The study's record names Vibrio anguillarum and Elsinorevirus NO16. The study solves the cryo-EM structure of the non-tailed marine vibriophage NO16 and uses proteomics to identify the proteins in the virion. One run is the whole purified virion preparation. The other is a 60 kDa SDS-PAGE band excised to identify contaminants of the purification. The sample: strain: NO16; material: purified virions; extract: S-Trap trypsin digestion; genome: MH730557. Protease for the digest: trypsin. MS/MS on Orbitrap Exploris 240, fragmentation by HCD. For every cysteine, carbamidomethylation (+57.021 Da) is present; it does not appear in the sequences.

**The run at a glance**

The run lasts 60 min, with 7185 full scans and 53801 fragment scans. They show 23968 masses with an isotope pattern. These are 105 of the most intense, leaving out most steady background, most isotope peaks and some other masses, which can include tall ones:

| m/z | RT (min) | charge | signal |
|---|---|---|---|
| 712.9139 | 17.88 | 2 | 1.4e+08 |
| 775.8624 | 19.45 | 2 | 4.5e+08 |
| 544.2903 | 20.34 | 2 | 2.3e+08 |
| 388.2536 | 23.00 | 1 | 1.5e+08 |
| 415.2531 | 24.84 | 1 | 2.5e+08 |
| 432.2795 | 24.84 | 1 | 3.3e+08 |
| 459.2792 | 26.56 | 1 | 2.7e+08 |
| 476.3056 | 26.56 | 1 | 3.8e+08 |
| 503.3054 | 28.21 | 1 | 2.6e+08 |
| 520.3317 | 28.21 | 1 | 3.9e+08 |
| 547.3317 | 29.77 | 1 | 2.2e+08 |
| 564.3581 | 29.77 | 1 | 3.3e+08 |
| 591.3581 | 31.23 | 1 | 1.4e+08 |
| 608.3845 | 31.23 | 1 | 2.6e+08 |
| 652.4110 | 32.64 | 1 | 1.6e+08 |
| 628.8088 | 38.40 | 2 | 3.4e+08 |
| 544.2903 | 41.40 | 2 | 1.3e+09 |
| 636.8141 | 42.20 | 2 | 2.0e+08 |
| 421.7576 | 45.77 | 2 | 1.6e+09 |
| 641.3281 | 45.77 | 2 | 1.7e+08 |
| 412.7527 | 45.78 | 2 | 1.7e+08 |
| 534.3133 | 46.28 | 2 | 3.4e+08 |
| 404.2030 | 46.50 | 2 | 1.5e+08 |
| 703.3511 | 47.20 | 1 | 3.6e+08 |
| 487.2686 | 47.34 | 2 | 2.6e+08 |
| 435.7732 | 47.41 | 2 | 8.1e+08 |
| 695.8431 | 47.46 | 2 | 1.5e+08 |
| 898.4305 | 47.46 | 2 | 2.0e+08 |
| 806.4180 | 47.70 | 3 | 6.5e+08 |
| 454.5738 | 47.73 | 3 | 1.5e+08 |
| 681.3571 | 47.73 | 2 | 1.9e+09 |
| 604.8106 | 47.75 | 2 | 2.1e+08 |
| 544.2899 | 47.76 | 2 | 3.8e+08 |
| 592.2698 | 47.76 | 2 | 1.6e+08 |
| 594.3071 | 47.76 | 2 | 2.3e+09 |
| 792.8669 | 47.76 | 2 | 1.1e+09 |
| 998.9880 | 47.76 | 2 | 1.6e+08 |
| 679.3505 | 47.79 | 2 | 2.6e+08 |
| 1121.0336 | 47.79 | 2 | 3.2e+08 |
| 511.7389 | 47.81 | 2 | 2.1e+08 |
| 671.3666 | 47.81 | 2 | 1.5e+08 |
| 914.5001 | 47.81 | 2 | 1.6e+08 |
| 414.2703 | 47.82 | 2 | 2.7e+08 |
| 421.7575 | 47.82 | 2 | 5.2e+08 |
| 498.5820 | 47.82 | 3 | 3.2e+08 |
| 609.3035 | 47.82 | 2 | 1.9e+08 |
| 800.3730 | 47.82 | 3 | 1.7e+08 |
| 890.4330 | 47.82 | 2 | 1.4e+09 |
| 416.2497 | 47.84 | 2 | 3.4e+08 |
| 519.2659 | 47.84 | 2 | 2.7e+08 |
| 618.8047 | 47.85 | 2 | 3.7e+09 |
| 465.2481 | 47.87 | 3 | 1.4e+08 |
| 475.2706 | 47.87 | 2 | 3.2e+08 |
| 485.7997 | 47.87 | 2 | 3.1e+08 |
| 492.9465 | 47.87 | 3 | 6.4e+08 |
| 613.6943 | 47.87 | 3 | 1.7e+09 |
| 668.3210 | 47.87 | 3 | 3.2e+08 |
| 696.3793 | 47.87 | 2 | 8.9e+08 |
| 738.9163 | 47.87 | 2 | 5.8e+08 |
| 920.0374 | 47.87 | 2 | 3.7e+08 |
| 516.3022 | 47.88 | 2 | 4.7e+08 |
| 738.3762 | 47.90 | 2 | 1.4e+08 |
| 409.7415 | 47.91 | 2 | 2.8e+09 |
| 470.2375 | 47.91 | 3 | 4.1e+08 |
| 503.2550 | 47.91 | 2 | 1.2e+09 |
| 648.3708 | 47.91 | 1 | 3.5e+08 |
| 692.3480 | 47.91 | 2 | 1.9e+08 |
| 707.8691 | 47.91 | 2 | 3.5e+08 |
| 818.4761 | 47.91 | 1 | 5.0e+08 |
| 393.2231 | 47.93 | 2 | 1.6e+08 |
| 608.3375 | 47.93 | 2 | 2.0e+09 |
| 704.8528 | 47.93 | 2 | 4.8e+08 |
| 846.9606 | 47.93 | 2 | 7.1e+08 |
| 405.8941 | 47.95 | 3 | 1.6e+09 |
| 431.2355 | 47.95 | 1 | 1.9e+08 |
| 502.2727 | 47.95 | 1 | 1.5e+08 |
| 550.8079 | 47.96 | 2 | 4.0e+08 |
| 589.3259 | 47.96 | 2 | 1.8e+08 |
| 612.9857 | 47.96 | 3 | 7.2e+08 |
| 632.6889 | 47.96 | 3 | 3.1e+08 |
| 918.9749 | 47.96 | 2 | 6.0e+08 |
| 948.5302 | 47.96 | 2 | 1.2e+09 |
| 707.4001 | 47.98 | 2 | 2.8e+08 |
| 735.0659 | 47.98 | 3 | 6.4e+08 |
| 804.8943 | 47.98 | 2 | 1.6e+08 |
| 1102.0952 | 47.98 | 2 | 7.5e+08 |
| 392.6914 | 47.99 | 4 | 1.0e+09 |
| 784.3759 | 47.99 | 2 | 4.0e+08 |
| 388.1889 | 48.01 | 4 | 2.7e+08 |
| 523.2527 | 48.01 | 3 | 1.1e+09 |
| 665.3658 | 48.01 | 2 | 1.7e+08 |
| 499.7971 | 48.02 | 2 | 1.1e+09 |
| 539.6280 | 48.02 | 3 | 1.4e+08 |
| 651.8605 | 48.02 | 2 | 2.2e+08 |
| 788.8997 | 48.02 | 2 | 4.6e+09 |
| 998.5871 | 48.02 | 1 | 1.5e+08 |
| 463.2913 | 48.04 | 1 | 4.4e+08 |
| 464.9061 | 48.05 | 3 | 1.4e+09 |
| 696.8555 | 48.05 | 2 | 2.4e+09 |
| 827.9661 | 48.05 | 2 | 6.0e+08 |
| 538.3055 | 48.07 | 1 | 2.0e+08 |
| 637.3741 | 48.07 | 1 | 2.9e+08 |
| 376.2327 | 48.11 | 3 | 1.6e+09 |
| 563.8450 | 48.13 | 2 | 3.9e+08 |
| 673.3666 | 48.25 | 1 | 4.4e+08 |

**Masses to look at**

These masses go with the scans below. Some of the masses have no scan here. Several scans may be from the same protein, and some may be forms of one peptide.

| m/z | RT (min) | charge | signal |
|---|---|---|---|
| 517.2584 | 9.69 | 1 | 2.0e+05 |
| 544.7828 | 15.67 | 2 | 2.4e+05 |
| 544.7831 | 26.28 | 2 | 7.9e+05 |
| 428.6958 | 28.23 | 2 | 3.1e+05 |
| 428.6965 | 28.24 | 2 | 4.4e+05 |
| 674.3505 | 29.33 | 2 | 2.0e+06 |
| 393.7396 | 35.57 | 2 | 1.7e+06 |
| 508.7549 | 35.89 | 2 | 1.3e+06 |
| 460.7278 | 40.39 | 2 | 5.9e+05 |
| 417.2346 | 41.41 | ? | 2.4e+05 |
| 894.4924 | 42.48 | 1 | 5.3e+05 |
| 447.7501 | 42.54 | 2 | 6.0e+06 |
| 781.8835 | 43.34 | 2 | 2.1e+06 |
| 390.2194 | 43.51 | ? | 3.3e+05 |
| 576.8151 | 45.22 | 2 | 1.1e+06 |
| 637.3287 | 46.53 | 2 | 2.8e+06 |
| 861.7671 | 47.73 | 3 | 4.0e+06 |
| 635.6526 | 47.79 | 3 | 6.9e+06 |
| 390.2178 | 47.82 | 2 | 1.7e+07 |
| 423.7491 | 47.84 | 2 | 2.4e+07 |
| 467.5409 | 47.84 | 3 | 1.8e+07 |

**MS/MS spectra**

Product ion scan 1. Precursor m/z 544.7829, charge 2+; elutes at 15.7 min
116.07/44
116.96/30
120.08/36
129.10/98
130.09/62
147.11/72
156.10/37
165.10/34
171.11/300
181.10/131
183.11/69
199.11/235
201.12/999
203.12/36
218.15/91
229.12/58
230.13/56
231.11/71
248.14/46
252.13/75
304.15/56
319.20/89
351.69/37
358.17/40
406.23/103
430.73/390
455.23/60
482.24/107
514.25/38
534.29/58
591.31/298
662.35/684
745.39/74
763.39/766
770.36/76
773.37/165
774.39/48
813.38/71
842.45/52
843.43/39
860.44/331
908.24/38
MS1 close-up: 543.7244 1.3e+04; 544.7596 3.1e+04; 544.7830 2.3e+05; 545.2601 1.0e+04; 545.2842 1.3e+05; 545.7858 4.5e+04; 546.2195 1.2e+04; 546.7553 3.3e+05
Top candidate: DLPTAGQSTAK
Confidence: near certain, 99%
From: DNA topoisomerase 1 (topA, A0ABR9Z524)
Peaks accounted for:
129.10 y1-18
130.09 y1-17
147.11 y1
171.11 internal PT-28
181.10 internal PT-18
199.11 internal PT
201.12 a2
218.15 y2
229.12 b2
319.20 y3
406.23 y4
430.73 y9^2
455.23 internal PTAGQ
534.29 y5
591.31 y6
662.35 y7
745.39 y8-18
763.39 y8
770.36 b8
860.44 y9

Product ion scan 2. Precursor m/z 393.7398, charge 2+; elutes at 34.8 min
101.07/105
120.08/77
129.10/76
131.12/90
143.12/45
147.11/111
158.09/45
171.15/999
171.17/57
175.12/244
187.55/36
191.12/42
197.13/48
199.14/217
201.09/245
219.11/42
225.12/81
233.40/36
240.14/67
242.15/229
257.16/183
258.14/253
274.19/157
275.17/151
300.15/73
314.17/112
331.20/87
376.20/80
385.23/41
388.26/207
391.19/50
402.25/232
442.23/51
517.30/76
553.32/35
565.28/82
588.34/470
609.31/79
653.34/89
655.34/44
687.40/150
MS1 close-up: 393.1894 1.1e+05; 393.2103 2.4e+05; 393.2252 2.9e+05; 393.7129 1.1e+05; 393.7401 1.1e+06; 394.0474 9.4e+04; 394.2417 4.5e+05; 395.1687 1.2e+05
Top candidate: VVAELQK
Confidence: near certain, 99%
From: DNA topoisomerase 1 (topA, A0ABR9Z524)
Peaks accounted for:
101.07 Q immonium
129.10 y1-18
147.11 y1
171.15 a2
199.14 b2
201.09 internal AE
242.15 internal LQ
257.16 y2-18
258.14 y2-17
275.17 y2
300.15 internal VAE
314.17 internal AEL
385.23 p-17^2
388.26 y3
442.23 internal AELQ
517.30 y4
588.34 y5
687.40 y6

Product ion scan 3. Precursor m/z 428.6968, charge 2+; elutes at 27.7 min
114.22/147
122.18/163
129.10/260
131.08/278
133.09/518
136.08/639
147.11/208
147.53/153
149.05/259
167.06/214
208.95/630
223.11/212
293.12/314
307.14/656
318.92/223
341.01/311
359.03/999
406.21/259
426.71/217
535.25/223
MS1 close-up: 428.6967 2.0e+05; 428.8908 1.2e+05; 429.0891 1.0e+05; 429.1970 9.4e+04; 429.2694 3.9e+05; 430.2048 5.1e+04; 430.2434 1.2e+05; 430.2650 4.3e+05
Top candidate: ASYEVCK
Confidence: very likely, 95%
From: DNA topoisomerase 1 (topA, A0ABR9Z524)
Peaks accounted for:
129.10 y1-18
131.08 a2
136.08 Y immonium
147.11 y1
307.14 y2
406.21 y3
535.25 y4

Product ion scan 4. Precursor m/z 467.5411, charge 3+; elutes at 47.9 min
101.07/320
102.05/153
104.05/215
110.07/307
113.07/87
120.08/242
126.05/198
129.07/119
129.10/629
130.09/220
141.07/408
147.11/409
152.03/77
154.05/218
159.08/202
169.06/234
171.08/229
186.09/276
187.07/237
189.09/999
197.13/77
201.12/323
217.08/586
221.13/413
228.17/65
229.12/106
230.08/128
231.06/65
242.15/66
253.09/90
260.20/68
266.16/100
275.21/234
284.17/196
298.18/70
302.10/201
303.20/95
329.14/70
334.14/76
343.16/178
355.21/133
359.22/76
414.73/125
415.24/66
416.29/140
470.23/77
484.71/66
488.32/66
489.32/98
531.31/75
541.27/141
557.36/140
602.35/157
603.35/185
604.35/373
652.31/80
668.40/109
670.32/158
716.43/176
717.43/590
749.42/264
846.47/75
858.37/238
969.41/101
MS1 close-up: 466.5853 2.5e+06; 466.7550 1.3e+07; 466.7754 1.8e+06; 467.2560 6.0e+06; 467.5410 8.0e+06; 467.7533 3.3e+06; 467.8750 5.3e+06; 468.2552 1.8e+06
Top candidate: ADDLQGMEADAHK
Confidence: near certain, 99%
From: DNA topoisomerase 1 (topA, A0ABR9Z524)
Peaks accounted for:
101.07 Q immonium
102.05 E immonium
104.05 M immonium
110.07 H immonium
129.10 y1-18
130.09 y1-17
147.11 y1
159.08 a2
169.06 b2-18
187.07 b2
266.16 y2-18
284.17 y2
302.10 b3
355.21 y3
470.23 y4
484.71 y9-18^2
541.27 y5
652.31 y6-18
670.32 y6
858.37 y8
969.41 y9-17
Apparently also in the isolation window: GQFADLGVK, 2+, precursor 467.75. Ions: b2 186.09, y3 303.20, y4 416.29, y5 531.31, y6 602.35, y7 749.42

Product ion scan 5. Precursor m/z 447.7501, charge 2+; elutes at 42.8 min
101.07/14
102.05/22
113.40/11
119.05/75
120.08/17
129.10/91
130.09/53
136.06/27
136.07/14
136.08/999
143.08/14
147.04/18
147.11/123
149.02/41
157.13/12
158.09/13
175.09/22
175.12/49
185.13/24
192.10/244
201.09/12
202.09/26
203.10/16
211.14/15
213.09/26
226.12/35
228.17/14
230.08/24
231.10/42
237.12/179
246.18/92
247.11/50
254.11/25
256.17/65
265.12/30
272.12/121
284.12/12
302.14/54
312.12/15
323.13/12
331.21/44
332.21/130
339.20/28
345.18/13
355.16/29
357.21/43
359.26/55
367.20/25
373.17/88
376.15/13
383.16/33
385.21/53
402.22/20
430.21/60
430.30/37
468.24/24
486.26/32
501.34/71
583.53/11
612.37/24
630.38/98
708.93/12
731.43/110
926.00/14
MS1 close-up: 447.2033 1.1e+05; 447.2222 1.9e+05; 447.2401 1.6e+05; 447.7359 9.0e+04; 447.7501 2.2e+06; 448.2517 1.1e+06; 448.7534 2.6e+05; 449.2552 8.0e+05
Top candidate: YTEAALVK
Confidence: near certain, 99%
From: DNA topoisomerase 1 (topA, A0ABR9Z524)
Peaks accounted for:
102.05 E immonium
129.10 y1-18
130.09 y1-17
136.08 Y immonium
143.08 internal AA
147.11 y1
157.13 internal AL-28
185.13 internal AL
201.09 internal EA
203.10 internal TE-28
213.09 internal TE-18
228.17 y2-18
231.10 internal TE
237.12 a2
246.18 y2
247.11 b2-18
254.11 internal EAA-18
256.17 internal AAL
265.12 b2
272.12 internal EAA
284.12 internal TEA-18
302.14 internal TEA
357.21 y7-18^2
359.26 y3
373.17 internal TEAA
376.15 b3-18
385.21 internal EAAL
430.30 y4
501.34 y5
612.37 y6-18
630.38 y6
731.43 y7

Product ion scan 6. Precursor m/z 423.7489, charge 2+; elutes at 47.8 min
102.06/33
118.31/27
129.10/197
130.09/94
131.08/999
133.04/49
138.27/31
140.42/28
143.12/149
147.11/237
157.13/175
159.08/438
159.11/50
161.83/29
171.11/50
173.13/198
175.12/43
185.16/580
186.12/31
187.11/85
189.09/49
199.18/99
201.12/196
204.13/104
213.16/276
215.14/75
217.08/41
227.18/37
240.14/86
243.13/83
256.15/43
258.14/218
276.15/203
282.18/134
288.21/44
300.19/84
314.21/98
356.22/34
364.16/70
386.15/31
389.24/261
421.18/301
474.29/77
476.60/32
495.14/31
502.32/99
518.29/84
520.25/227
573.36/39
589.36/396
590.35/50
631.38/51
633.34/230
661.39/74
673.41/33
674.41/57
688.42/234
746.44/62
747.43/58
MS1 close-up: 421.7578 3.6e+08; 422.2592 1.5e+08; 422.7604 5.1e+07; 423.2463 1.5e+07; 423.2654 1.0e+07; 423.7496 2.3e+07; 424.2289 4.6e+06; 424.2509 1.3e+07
Top candidate: SAVSILEK
Confidence: near certain, 99%
From: DNA topoisomerase 1 (topA, A0ABR9Z524)
Peaks accounted for:
102.06 E immonium
129.10 y1-18
130.09 y1-17
131.08 a2
143.12 internal AV-28
147.11 y1
159.08 b2
159.11 internal VS-28
171.11 internal AV
173.13 internal SI-28
187.11 internal VS
199.18 internal IL-28
201.12 internal SI
215.14 internal LE-28
227.18 internal IL
240.14 b3-18
243.13 internal LE
258.14 b3
276.15 y2
282.18 internal VSI-18
300.19 internal VSI
314.21 internal SIL
356.22 internal ILE
389.24 y3
502.32 y4
589.36 y5
688.42 y6

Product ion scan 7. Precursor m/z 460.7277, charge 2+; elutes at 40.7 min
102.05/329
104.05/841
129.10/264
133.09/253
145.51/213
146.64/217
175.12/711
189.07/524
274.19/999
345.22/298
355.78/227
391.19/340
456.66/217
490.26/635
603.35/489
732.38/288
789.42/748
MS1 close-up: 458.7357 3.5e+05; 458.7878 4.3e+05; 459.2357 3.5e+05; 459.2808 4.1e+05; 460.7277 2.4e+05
Top candidate: MGEIVTDR
Confidence: near certain, 99%
From: DNA topoisomerase 1 (topA, A0ABR9Z524)
Peaks accounted for:
102.05 E immonium
104.05 M immonium
175.12 y1
189.07 b2
391.19 y3
490.26 y4
603.35 y5
732.38 y6
789.42 y7

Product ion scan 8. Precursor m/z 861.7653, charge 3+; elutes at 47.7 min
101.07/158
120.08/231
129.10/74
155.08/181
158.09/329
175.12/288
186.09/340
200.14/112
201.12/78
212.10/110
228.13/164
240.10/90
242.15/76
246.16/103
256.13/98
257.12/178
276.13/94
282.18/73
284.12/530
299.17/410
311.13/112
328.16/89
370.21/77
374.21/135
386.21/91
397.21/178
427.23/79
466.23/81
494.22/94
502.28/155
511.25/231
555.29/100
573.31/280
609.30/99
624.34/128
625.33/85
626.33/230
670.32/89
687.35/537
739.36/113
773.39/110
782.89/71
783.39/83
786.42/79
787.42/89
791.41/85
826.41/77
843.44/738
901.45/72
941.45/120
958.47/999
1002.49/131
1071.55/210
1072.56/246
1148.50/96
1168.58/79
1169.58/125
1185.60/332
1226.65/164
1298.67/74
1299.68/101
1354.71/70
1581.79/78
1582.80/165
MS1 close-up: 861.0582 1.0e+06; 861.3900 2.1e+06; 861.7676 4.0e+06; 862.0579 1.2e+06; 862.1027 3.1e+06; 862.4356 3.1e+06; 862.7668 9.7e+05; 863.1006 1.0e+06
Top candidate: NAIQQAFQTPGELNIDGVNAQQAR
Confidence: near certain, 99%
From: DNA topoisomerase 1 (topA, A0ABR9Z524)
Peaks accounted for:
101.07 Q immonium
120.08 F immonium
155.08 internal PG
158.09 a2
175.12 y1
186.09 b2
200.14 internal LN-28
228.13 internal LN
242.15 internal IQ
246.16 y2
256.13 internal TPG
257.12 internal QQ
276.13 internal FQ
284.12 internal PGE
299.17 b3
328.16 internal QQA
370.21 internal IQQ
374.21 y3
397.21 internal PGEL
427.23 b4
502.28 y4
511.25 internal PGELN
555.29 b5
573.31 y5
609.30 b6-17
624.34 internal PGELNI
626.33 b6
670.32 y6-17
687.35 y6
773.39 b7
782.89 y15-17^2
783.39 y15-17^2 isotope
786.42 y7
791.41 y15^2
826.41 y8-17
843.44 y8
901.45 b8
941.45 y9-17
958.47 y9
1002.49 b9
1071.55 y10
1072.56 y10 isotope
1168.58 y11-17
1185.60 y11
1298.67 y12
1299.68 y12 isotope
1581.79 y15

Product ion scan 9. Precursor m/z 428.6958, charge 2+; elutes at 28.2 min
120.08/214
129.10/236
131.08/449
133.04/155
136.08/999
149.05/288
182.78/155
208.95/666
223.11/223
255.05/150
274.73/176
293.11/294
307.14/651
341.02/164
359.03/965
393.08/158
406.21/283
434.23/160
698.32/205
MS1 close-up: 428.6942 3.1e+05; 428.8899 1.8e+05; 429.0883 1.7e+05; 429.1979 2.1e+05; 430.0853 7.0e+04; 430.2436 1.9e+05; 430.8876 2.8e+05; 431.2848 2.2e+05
Top candidate: ASYEVCK
Confidence: very likely, 95%
From: DNA topoisomerase 1 (topA, A0ABR9Z524)
Peaks accounted for:
129.10 y1-18
131.08 a2
133.04 C(cam) immonium
136.08 Y immonium
307.14 y2
406.21 y3
698.32 y5

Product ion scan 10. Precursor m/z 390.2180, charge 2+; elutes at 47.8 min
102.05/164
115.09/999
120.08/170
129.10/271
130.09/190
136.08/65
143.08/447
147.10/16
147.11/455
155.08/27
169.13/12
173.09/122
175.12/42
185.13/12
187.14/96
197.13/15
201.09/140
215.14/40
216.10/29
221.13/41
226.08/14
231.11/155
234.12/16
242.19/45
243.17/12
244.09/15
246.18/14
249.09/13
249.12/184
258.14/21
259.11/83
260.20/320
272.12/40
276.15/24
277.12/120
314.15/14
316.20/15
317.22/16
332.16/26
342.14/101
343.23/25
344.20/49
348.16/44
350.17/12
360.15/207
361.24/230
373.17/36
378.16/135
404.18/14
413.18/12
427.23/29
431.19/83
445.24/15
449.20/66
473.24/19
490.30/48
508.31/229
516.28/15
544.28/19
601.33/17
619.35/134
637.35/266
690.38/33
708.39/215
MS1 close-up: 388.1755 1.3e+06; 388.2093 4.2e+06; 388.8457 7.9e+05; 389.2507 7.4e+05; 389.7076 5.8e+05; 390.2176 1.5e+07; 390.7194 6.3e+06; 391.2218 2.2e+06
Top candidate: AAEFTLK
Confidence: near certain, 99%
From: DNA topoisomerase 1 (topA, A0ABR9Z524)
Peaks accounted for:
102.05 E immonium
115.09 a2
120.08 F immonium
129.10 y1-18
130.09 y1-17
143.08 b2
147.11 y1
173.09 internal AE-28
187.14 internal TL-28
197.13 internal TL-18
201.09 internal AE
215.14 internal TL
221.13 internal FT-28
231.11 internal FT-18
242.19 y2-18
243.17 y2-17
249.12 internal FT
259.11 internal EF-18
260.20 y2
272.12 b3
277.12 internal EF
343.23 y3-18
348.16 internal AEF
360.15 internal EFT-18
361.24 y3
378.16 internal EFT
449.20 internal AEFT
490.30 y4-18
508.31 y4
619.35 y5-18
637.35 y5
690.38 y6-18
708.39 y6

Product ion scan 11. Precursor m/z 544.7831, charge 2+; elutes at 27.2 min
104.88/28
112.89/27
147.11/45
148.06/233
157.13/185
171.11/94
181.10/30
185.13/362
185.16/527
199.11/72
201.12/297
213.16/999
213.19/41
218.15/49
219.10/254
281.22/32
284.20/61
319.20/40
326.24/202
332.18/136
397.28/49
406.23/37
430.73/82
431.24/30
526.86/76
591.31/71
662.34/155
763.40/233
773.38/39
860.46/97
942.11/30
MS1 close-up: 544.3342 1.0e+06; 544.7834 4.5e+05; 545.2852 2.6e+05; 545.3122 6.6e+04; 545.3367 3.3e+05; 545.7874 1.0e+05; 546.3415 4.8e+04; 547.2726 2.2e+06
The same precursor as scan 1, but 12 min later. Shared peaks include scan 1's y2, y3, y4, y6, y7, y8, y9 and y9^2.
Top candidate: DLPTAGQSTAK
Confidence: near certain, 99%
From: DNA topoisomerase 1 (topA, A0ABR9Z524)
Peaks accounted for:
147.11 y1
201.12 a2
218.15 y2
319.20 y3
406.23 y4
430.73 y9^2
591.31 y6
662.34 y7
763.40 y8
860.46 y9

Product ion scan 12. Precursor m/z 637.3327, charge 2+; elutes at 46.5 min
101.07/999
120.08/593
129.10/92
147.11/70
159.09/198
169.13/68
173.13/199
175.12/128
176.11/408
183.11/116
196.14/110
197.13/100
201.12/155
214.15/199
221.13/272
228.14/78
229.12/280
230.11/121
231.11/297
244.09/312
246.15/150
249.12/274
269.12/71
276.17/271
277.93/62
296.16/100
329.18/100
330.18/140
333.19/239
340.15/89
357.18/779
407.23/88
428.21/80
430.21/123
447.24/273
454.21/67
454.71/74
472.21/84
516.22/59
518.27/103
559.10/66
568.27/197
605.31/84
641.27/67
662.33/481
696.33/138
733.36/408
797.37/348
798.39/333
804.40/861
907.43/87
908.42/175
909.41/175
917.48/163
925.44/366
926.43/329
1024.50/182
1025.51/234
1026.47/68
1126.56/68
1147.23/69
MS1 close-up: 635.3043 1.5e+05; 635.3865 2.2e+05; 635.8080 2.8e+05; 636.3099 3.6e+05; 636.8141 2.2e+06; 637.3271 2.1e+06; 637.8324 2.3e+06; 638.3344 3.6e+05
Top candidate: LDQIAAGSANWK
Confidence: near certain, 99%
From: DNA topoisomerase 1 (topA, A0ABR9Z524)
Peaks accounted for:
101.07 Q immonium
129.10 y1-18
147.11 y1
159.09 W immonium
201.12 a2
229.12 b2
329.18 a3
333.19 y2
340.15 b3-17
357.18 b3
428.21 internal DQIA
430.21 y3-17
447.24 y3
518.27 y4
605.31 y5
662.33 y6
733.36 y7
804.40 y8
917.48 y9
Apparently also in the isolation window: FTVQTQYETR, 2+, precursor 636.81. Ions: y1 175.12, b2 249.12, y2 276.17, y4 568.27, y5 696.33, y7 925.44, y8 1024.50

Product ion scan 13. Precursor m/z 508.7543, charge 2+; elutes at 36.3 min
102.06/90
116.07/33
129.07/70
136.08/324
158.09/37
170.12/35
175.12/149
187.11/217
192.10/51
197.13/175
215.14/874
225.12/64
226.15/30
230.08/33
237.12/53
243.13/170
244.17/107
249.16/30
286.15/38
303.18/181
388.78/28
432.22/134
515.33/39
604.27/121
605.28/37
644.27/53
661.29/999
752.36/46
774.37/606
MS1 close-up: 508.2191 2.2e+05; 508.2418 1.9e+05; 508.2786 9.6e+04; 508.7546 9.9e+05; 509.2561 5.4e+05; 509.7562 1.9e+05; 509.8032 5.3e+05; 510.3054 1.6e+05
Top candidate: EIIGGDEQR
Confidence: near certain, 99%
From: DNA topoisomerase 1 (topA, A0ABR9Z524)
Peaks accounted for:
102.06 a1
158.09 y1-17
175.12 y1
215.14 a2
225.12 b2-18
243.13 b2
286.15 y2-17
303.18 y2
432.22 y3
604.27 y5
644.27 y6-17
661.29 y6
774.37 y7

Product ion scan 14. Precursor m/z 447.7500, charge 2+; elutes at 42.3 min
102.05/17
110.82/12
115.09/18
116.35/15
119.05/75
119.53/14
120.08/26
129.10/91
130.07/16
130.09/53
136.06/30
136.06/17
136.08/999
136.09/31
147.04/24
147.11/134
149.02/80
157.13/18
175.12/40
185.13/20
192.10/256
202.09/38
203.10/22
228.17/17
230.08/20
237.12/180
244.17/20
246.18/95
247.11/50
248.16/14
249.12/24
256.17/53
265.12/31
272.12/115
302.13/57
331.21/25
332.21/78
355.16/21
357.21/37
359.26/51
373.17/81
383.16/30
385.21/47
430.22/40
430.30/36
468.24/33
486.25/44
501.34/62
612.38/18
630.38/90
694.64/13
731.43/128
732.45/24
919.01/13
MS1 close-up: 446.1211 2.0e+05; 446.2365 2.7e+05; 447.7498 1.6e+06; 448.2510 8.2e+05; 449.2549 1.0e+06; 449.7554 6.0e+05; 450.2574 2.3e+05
Same precursor as scan 5. The peaks in common include that scan's b2, y1, y2, y3, y4, y5, y6 and y7.
Top candidate: YTEAALVK
Confidence: near certain, 99%
From: DNA topoisomerase 1 (topA, A0ABR9Z524)
Peaks accounted for:
102.05 E immonium
129.10 y1-18
130.09 y1-17
136.08 Y immonium
147.11 y1
157.13 internal AL-28
185.13 internal AL
228.17 y2-18
237.12 a2
246.18 y2
247.11 b2-18
256.17 internal AAL
265.12 b2
272.12 internal EAA
302.13 internal TEA
357.21 y7-18^2
359.26 y3
373.17 internal TEAA
385.21 internal EAAL
430.30 y4
501.34 y5
630.38 y6
731.43 y7

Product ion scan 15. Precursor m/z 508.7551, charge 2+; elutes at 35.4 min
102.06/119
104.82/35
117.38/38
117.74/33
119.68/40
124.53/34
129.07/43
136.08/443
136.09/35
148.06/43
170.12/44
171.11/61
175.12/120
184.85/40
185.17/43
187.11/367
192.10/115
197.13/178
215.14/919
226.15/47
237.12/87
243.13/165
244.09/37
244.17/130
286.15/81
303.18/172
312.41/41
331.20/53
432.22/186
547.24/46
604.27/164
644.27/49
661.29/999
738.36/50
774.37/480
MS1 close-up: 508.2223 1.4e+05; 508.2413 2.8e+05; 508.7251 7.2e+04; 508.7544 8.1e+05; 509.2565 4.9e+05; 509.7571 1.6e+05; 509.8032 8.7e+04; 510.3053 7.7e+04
The same precursor as scan 13. The peaks in common include that scan's b2, y1, y2, y3, y5, y6 and y7.
Top candidate: EIIGGDEQR
Confidence: near certain, 99%
From: DNA topoisomerase 1 (topA, A0ABR9Z524)
Peaks accounted for:
102.06 a1
171.11 internal IG
175.12 y1
215.14 a2
243.13 b2
286.15 y2-17
303.18 y2
432.22 y3
547.24 y4
604.27 y5
661.29 y6
774.37 y7

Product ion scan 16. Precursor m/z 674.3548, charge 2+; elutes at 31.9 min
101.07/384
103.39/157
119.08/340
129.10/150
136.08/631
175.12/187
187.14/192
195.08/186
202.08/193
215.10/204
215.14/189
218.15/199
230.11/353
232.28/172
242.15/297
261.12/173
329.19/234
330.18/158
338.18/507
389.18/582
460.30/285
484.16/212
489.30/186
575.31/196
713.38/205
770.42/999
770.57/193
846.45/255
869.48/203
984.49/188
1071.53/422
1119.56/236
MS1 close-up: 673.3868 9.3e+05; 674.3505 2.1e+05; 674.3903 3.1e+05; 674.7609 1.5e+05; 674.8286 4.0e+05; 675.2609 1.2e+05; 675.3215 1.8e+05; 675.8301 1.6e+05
Top candidate: unknown

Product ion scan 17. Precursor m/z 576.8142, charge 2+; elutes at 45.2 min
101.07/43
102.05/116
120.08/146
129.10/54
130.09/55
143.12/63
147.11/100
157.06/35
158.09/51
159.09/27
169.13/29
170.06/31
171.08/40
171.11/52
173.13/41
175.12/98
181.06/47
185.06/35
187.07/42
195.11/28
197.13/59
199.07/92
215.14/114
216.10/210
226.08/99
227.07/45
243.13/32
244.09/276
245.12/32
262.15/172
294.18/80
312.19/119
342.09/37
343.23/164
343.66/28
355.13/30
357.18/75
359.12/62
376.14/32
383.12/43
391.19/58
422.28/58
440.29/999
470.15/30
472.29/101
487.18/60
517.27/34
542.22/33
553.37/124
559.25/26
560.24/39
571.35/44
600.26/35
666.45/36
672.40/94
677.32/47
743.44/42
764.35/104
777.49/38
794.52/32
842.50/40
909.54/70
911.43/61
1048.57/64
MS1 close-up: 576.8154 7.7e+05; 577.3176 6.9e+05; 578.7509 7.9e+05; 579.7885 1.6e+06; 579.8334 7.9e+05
Top candidate: NEDQILPPVK
Confidence: near certain, 99%
From: DNA topoisomerase 1 (topA, A0ABR9Z524)
Peaks accounted for:
101.07 Q immonium
102.05 E immonium
129.10 y1-18
130.09 y1-17
147.11 y1
169.13 internal PV-28
195.11 internal PP
197.13 internal PV
216.10 a2
226.08 b2-18
227.07 b2-17
244.09 b2
294.18 internal PPV
342.09 b3-17
343.23 y3
357.18 internal DQI
359.12 b3
422.28 y4-18
440.29 y4
470.15 b4-17
487.18 b4
553.37 y5
600.26 b5
666.45 y6
777.49 y7-17
794.52 y7
909.54 y8

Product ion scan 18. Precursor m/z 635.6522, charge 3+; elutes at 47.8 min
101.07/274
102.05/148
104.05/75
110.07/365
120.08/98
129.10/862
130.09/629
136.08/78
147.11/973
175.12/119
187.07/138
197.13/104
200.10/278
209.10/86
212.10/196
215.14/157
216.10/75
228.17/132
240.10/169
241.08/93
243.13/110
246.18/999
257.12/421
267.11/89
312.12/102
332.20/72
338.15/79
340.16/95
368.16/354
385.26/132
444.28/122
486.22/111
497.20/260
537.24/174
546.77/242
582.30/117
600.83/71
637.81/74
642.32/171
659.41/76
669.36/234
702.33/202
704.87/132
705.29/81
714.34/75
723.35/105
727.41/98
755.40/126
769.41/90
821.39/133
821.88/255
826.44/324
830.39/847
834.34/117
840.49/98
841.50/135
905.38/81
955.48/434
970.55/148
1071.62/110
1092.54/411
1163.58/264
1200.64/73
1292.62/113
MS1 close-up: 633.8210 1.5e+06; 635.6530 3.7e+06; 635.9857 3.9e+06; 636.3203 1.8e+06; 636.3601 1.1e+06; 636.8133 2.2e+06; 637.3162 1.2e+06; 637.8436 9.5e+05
Top candidate: (pyro)-QGAQEAHEAIRPSSVDVK
Confidence: near certain, 99%
From: DNA topoisomerase 1 (topA, A0ABR9Z524)
Peaks accounted for:
101.07 Q immonium
102.05 E immonium
110.07 H immonium
129.10 y1-18
130.09 y1-17
147.11 y1
200.10 internal AQ
209.10 internal AH
212.10 a3
228.17 y2-18
240.10 b3
246.18 y2
257.12 internal GAQ
267.11 internal HE
338.15 internal EAH
340.16 a4
368.16 b4
486.22 internal PSSVD
497.20 b5
600.83 y11^2
669.36 y12^2
704.87 y13^2
705.29 b7
714.34 b14-18^2
723.35 b14^2
769.41 y14^2
821.39 b16-18^2
821.88 b16-17^2
830.39 b16^2
834.34 b8
905.38 b9
1071.62 y10
1200.64 y11

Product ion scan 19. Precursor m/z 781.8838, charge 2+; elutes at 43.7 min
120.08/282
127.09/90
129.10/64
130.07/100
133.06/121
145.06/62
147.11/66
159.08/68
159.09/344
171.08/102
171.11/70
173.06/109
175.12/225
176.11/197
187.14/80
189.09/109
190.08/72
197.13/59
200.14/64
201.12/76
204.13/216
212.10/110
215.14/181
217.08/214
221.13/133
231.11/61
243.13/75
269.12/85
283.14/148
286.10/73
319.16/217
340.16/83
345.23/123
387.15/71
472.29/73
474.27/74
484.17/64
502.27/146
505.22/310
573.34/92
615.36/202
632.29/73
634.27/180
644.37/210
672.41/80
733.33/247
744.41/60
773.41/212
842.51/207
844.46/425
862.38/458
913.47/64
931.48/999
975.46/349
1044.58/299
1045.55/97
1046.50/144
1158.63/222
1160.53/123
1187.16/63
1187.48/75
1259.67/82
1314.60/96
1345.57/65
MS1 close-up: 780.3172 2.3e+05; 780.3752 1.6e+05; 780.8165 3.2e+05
Top candidate: TDSTNLSAEAVEAVR
Confidence: near certain, 99%
From: DNA topoisomerase 1 (topA, A0ABR9Z524)
Peaks accounted for:
175.12 y1
189.09 a2
217.08 b2
286.10 b3-18
345.23 y3
387.15 b4-18
474.27 y4
573.34 y5
632.29 b6
644.37 y6
773.41 y7
844.46 y8
913.47 y9-18
931.48 y9
1044.58 y10
1158.63 y11
1259.67 y12

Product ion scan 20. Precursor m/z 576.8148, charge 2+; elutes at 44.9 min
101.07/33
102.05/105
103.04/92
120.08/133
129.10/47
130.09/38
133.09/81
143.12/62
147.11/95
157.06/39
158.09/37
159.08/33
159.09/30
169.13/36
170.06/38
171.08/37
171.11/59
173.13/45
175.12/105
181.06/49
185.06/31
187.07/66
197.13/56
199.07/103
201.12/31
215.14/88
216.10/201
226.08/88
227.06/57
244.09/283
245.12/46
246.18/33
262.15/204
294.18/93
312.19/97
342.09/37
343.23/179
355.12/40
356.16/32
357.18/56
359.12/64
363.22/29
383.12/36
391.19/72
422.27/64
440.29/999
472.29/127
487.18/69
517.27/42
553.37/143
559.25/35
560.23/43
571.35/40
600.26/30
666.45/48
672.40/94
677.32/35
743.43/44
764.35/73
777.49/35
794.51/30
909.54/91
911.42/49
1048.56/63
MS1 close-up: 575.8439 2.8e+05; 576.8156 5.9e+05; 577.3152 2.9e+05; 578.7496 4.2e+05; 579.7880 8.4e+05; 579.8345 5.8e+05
The same precursor as scan 17 and at about the same time. Shared peaks include that scan's b5, y1, y3, y4, y5, y6, y7 and y8.
Top candidate: NEDQILPPVK
Confidence: near certain, 99%
From: DNA topoisomerase 1 (topA, A0ABR9Z524)
Peaks accounted for:
101.07 Q immonium
102.05 E immonium
129.10 y1-18
130.09 y1-17
147.11 y1
169.13 internal PV-28
197.13 internal PV
216.10 a2
226.08 b2-18
227.06 b2-17
244.09 b2
246.18 y2
294.18 internal PPV
342.09 b3-17
343.23 y3
357.18 internal DQI
359.12 b3
422.27 y4-18
440.29 y4
487.18 b4
553.37 y5
600.26 b5
666.45 y6
777.49 y7-17
794.51 y7
909.54 y8

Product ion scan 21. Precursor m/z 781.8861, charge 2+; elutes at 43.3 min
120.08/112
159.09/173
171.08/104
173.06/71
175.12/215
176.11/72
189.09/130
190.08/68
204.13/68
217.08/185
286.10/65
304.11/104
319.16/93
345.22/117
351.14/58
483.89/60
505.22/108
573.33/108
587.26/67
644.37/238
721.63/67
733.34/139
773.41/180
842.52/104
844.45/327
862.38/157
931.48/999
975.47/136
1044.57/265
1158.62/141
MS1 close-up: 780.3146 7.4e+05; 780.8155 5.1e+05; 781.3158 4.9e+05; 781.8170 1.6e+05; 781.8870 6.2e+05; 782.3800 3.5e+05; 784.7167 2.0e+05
The same precursor as scan 19 and at about the same time. The peaks in common include scan 19's y3, y5, y6, y7, y8, y9, y10 and y11.
Top candidate: TDSTNLSAEAVEAVR
Confidence: near certain, 99%
From: DNA topoisomerase 1 (topA, A0ABR9Z524)
Peaks accounted for:
175.12 y1
189.09 a2
217.08 b2
286.10 b3-18
304.11 b3
345.22 y3
573.33 y5
644.37 y6
773.41 y7
844.45 y8
931.48 y9
1044.57 y10
1158.62 y11

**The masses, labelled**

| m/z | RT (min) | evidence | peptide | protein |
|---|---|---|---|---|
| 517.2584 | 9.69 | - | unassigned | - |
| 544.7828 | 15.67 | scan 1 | DLPTAGQSTAK | topA |
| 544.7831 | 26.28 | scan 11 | DLPTAGQSTAK | topA |
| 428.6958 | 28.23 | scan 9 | ASYEVCK | topA |
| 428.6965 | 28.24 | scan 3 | ASYEVCK | topA |
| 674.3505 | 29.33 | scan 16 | unassigned | - |
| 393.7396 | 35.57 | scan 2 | VVAELQK | topA |
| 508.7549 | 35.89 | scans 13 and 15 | EIIGGDEQR | topA |
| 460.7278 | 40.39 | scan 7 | MGEIVTDR | topA |
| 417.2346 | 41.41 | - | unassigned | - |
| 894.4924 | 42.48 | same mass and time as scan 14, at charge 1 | YTEAALVK | topA |
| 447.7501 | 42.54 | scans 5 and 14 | YTEAALVK | topA |
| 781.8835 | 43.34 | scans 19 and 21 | TDSTNLSAEAVEAVR | topA |
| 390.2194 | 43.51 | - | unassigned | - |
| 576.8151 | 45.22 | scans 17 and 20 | NEDQILPPVK | topA |
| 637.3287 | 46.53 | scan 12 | LDQIAAGSANWK | topA |
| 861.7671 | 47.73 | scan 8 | NAIQQAFQTPGELNIDGVNAQQAR | topA |
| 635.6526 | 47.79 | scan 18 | (pyro)-QGAQEAHEAIRPSSVDVK | topA |
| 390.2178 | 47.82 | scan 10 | AAEFTLK | topA |
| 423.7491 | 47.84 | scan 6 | SAVSILEK | topA |
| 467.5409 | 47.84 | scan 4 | ADDLQGMEADAHK | topA |

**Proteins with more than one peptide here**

- Scans 1, 2, 3, 4, 5, 6, 7, 8, 9, 10, 11, 12, 13, 14, 15, 17, 18, 19, 20 and 21: 14 peptides of DNA topoisomerase 1 (topA, A0ABR9Z524). These scans cover residues 36-46, 99-105, 132-140, 152-175, 263-277, 329-343, 366-396, 424-430, 451-460, 483-490, 528-535 and 556-567 of its 876 residues.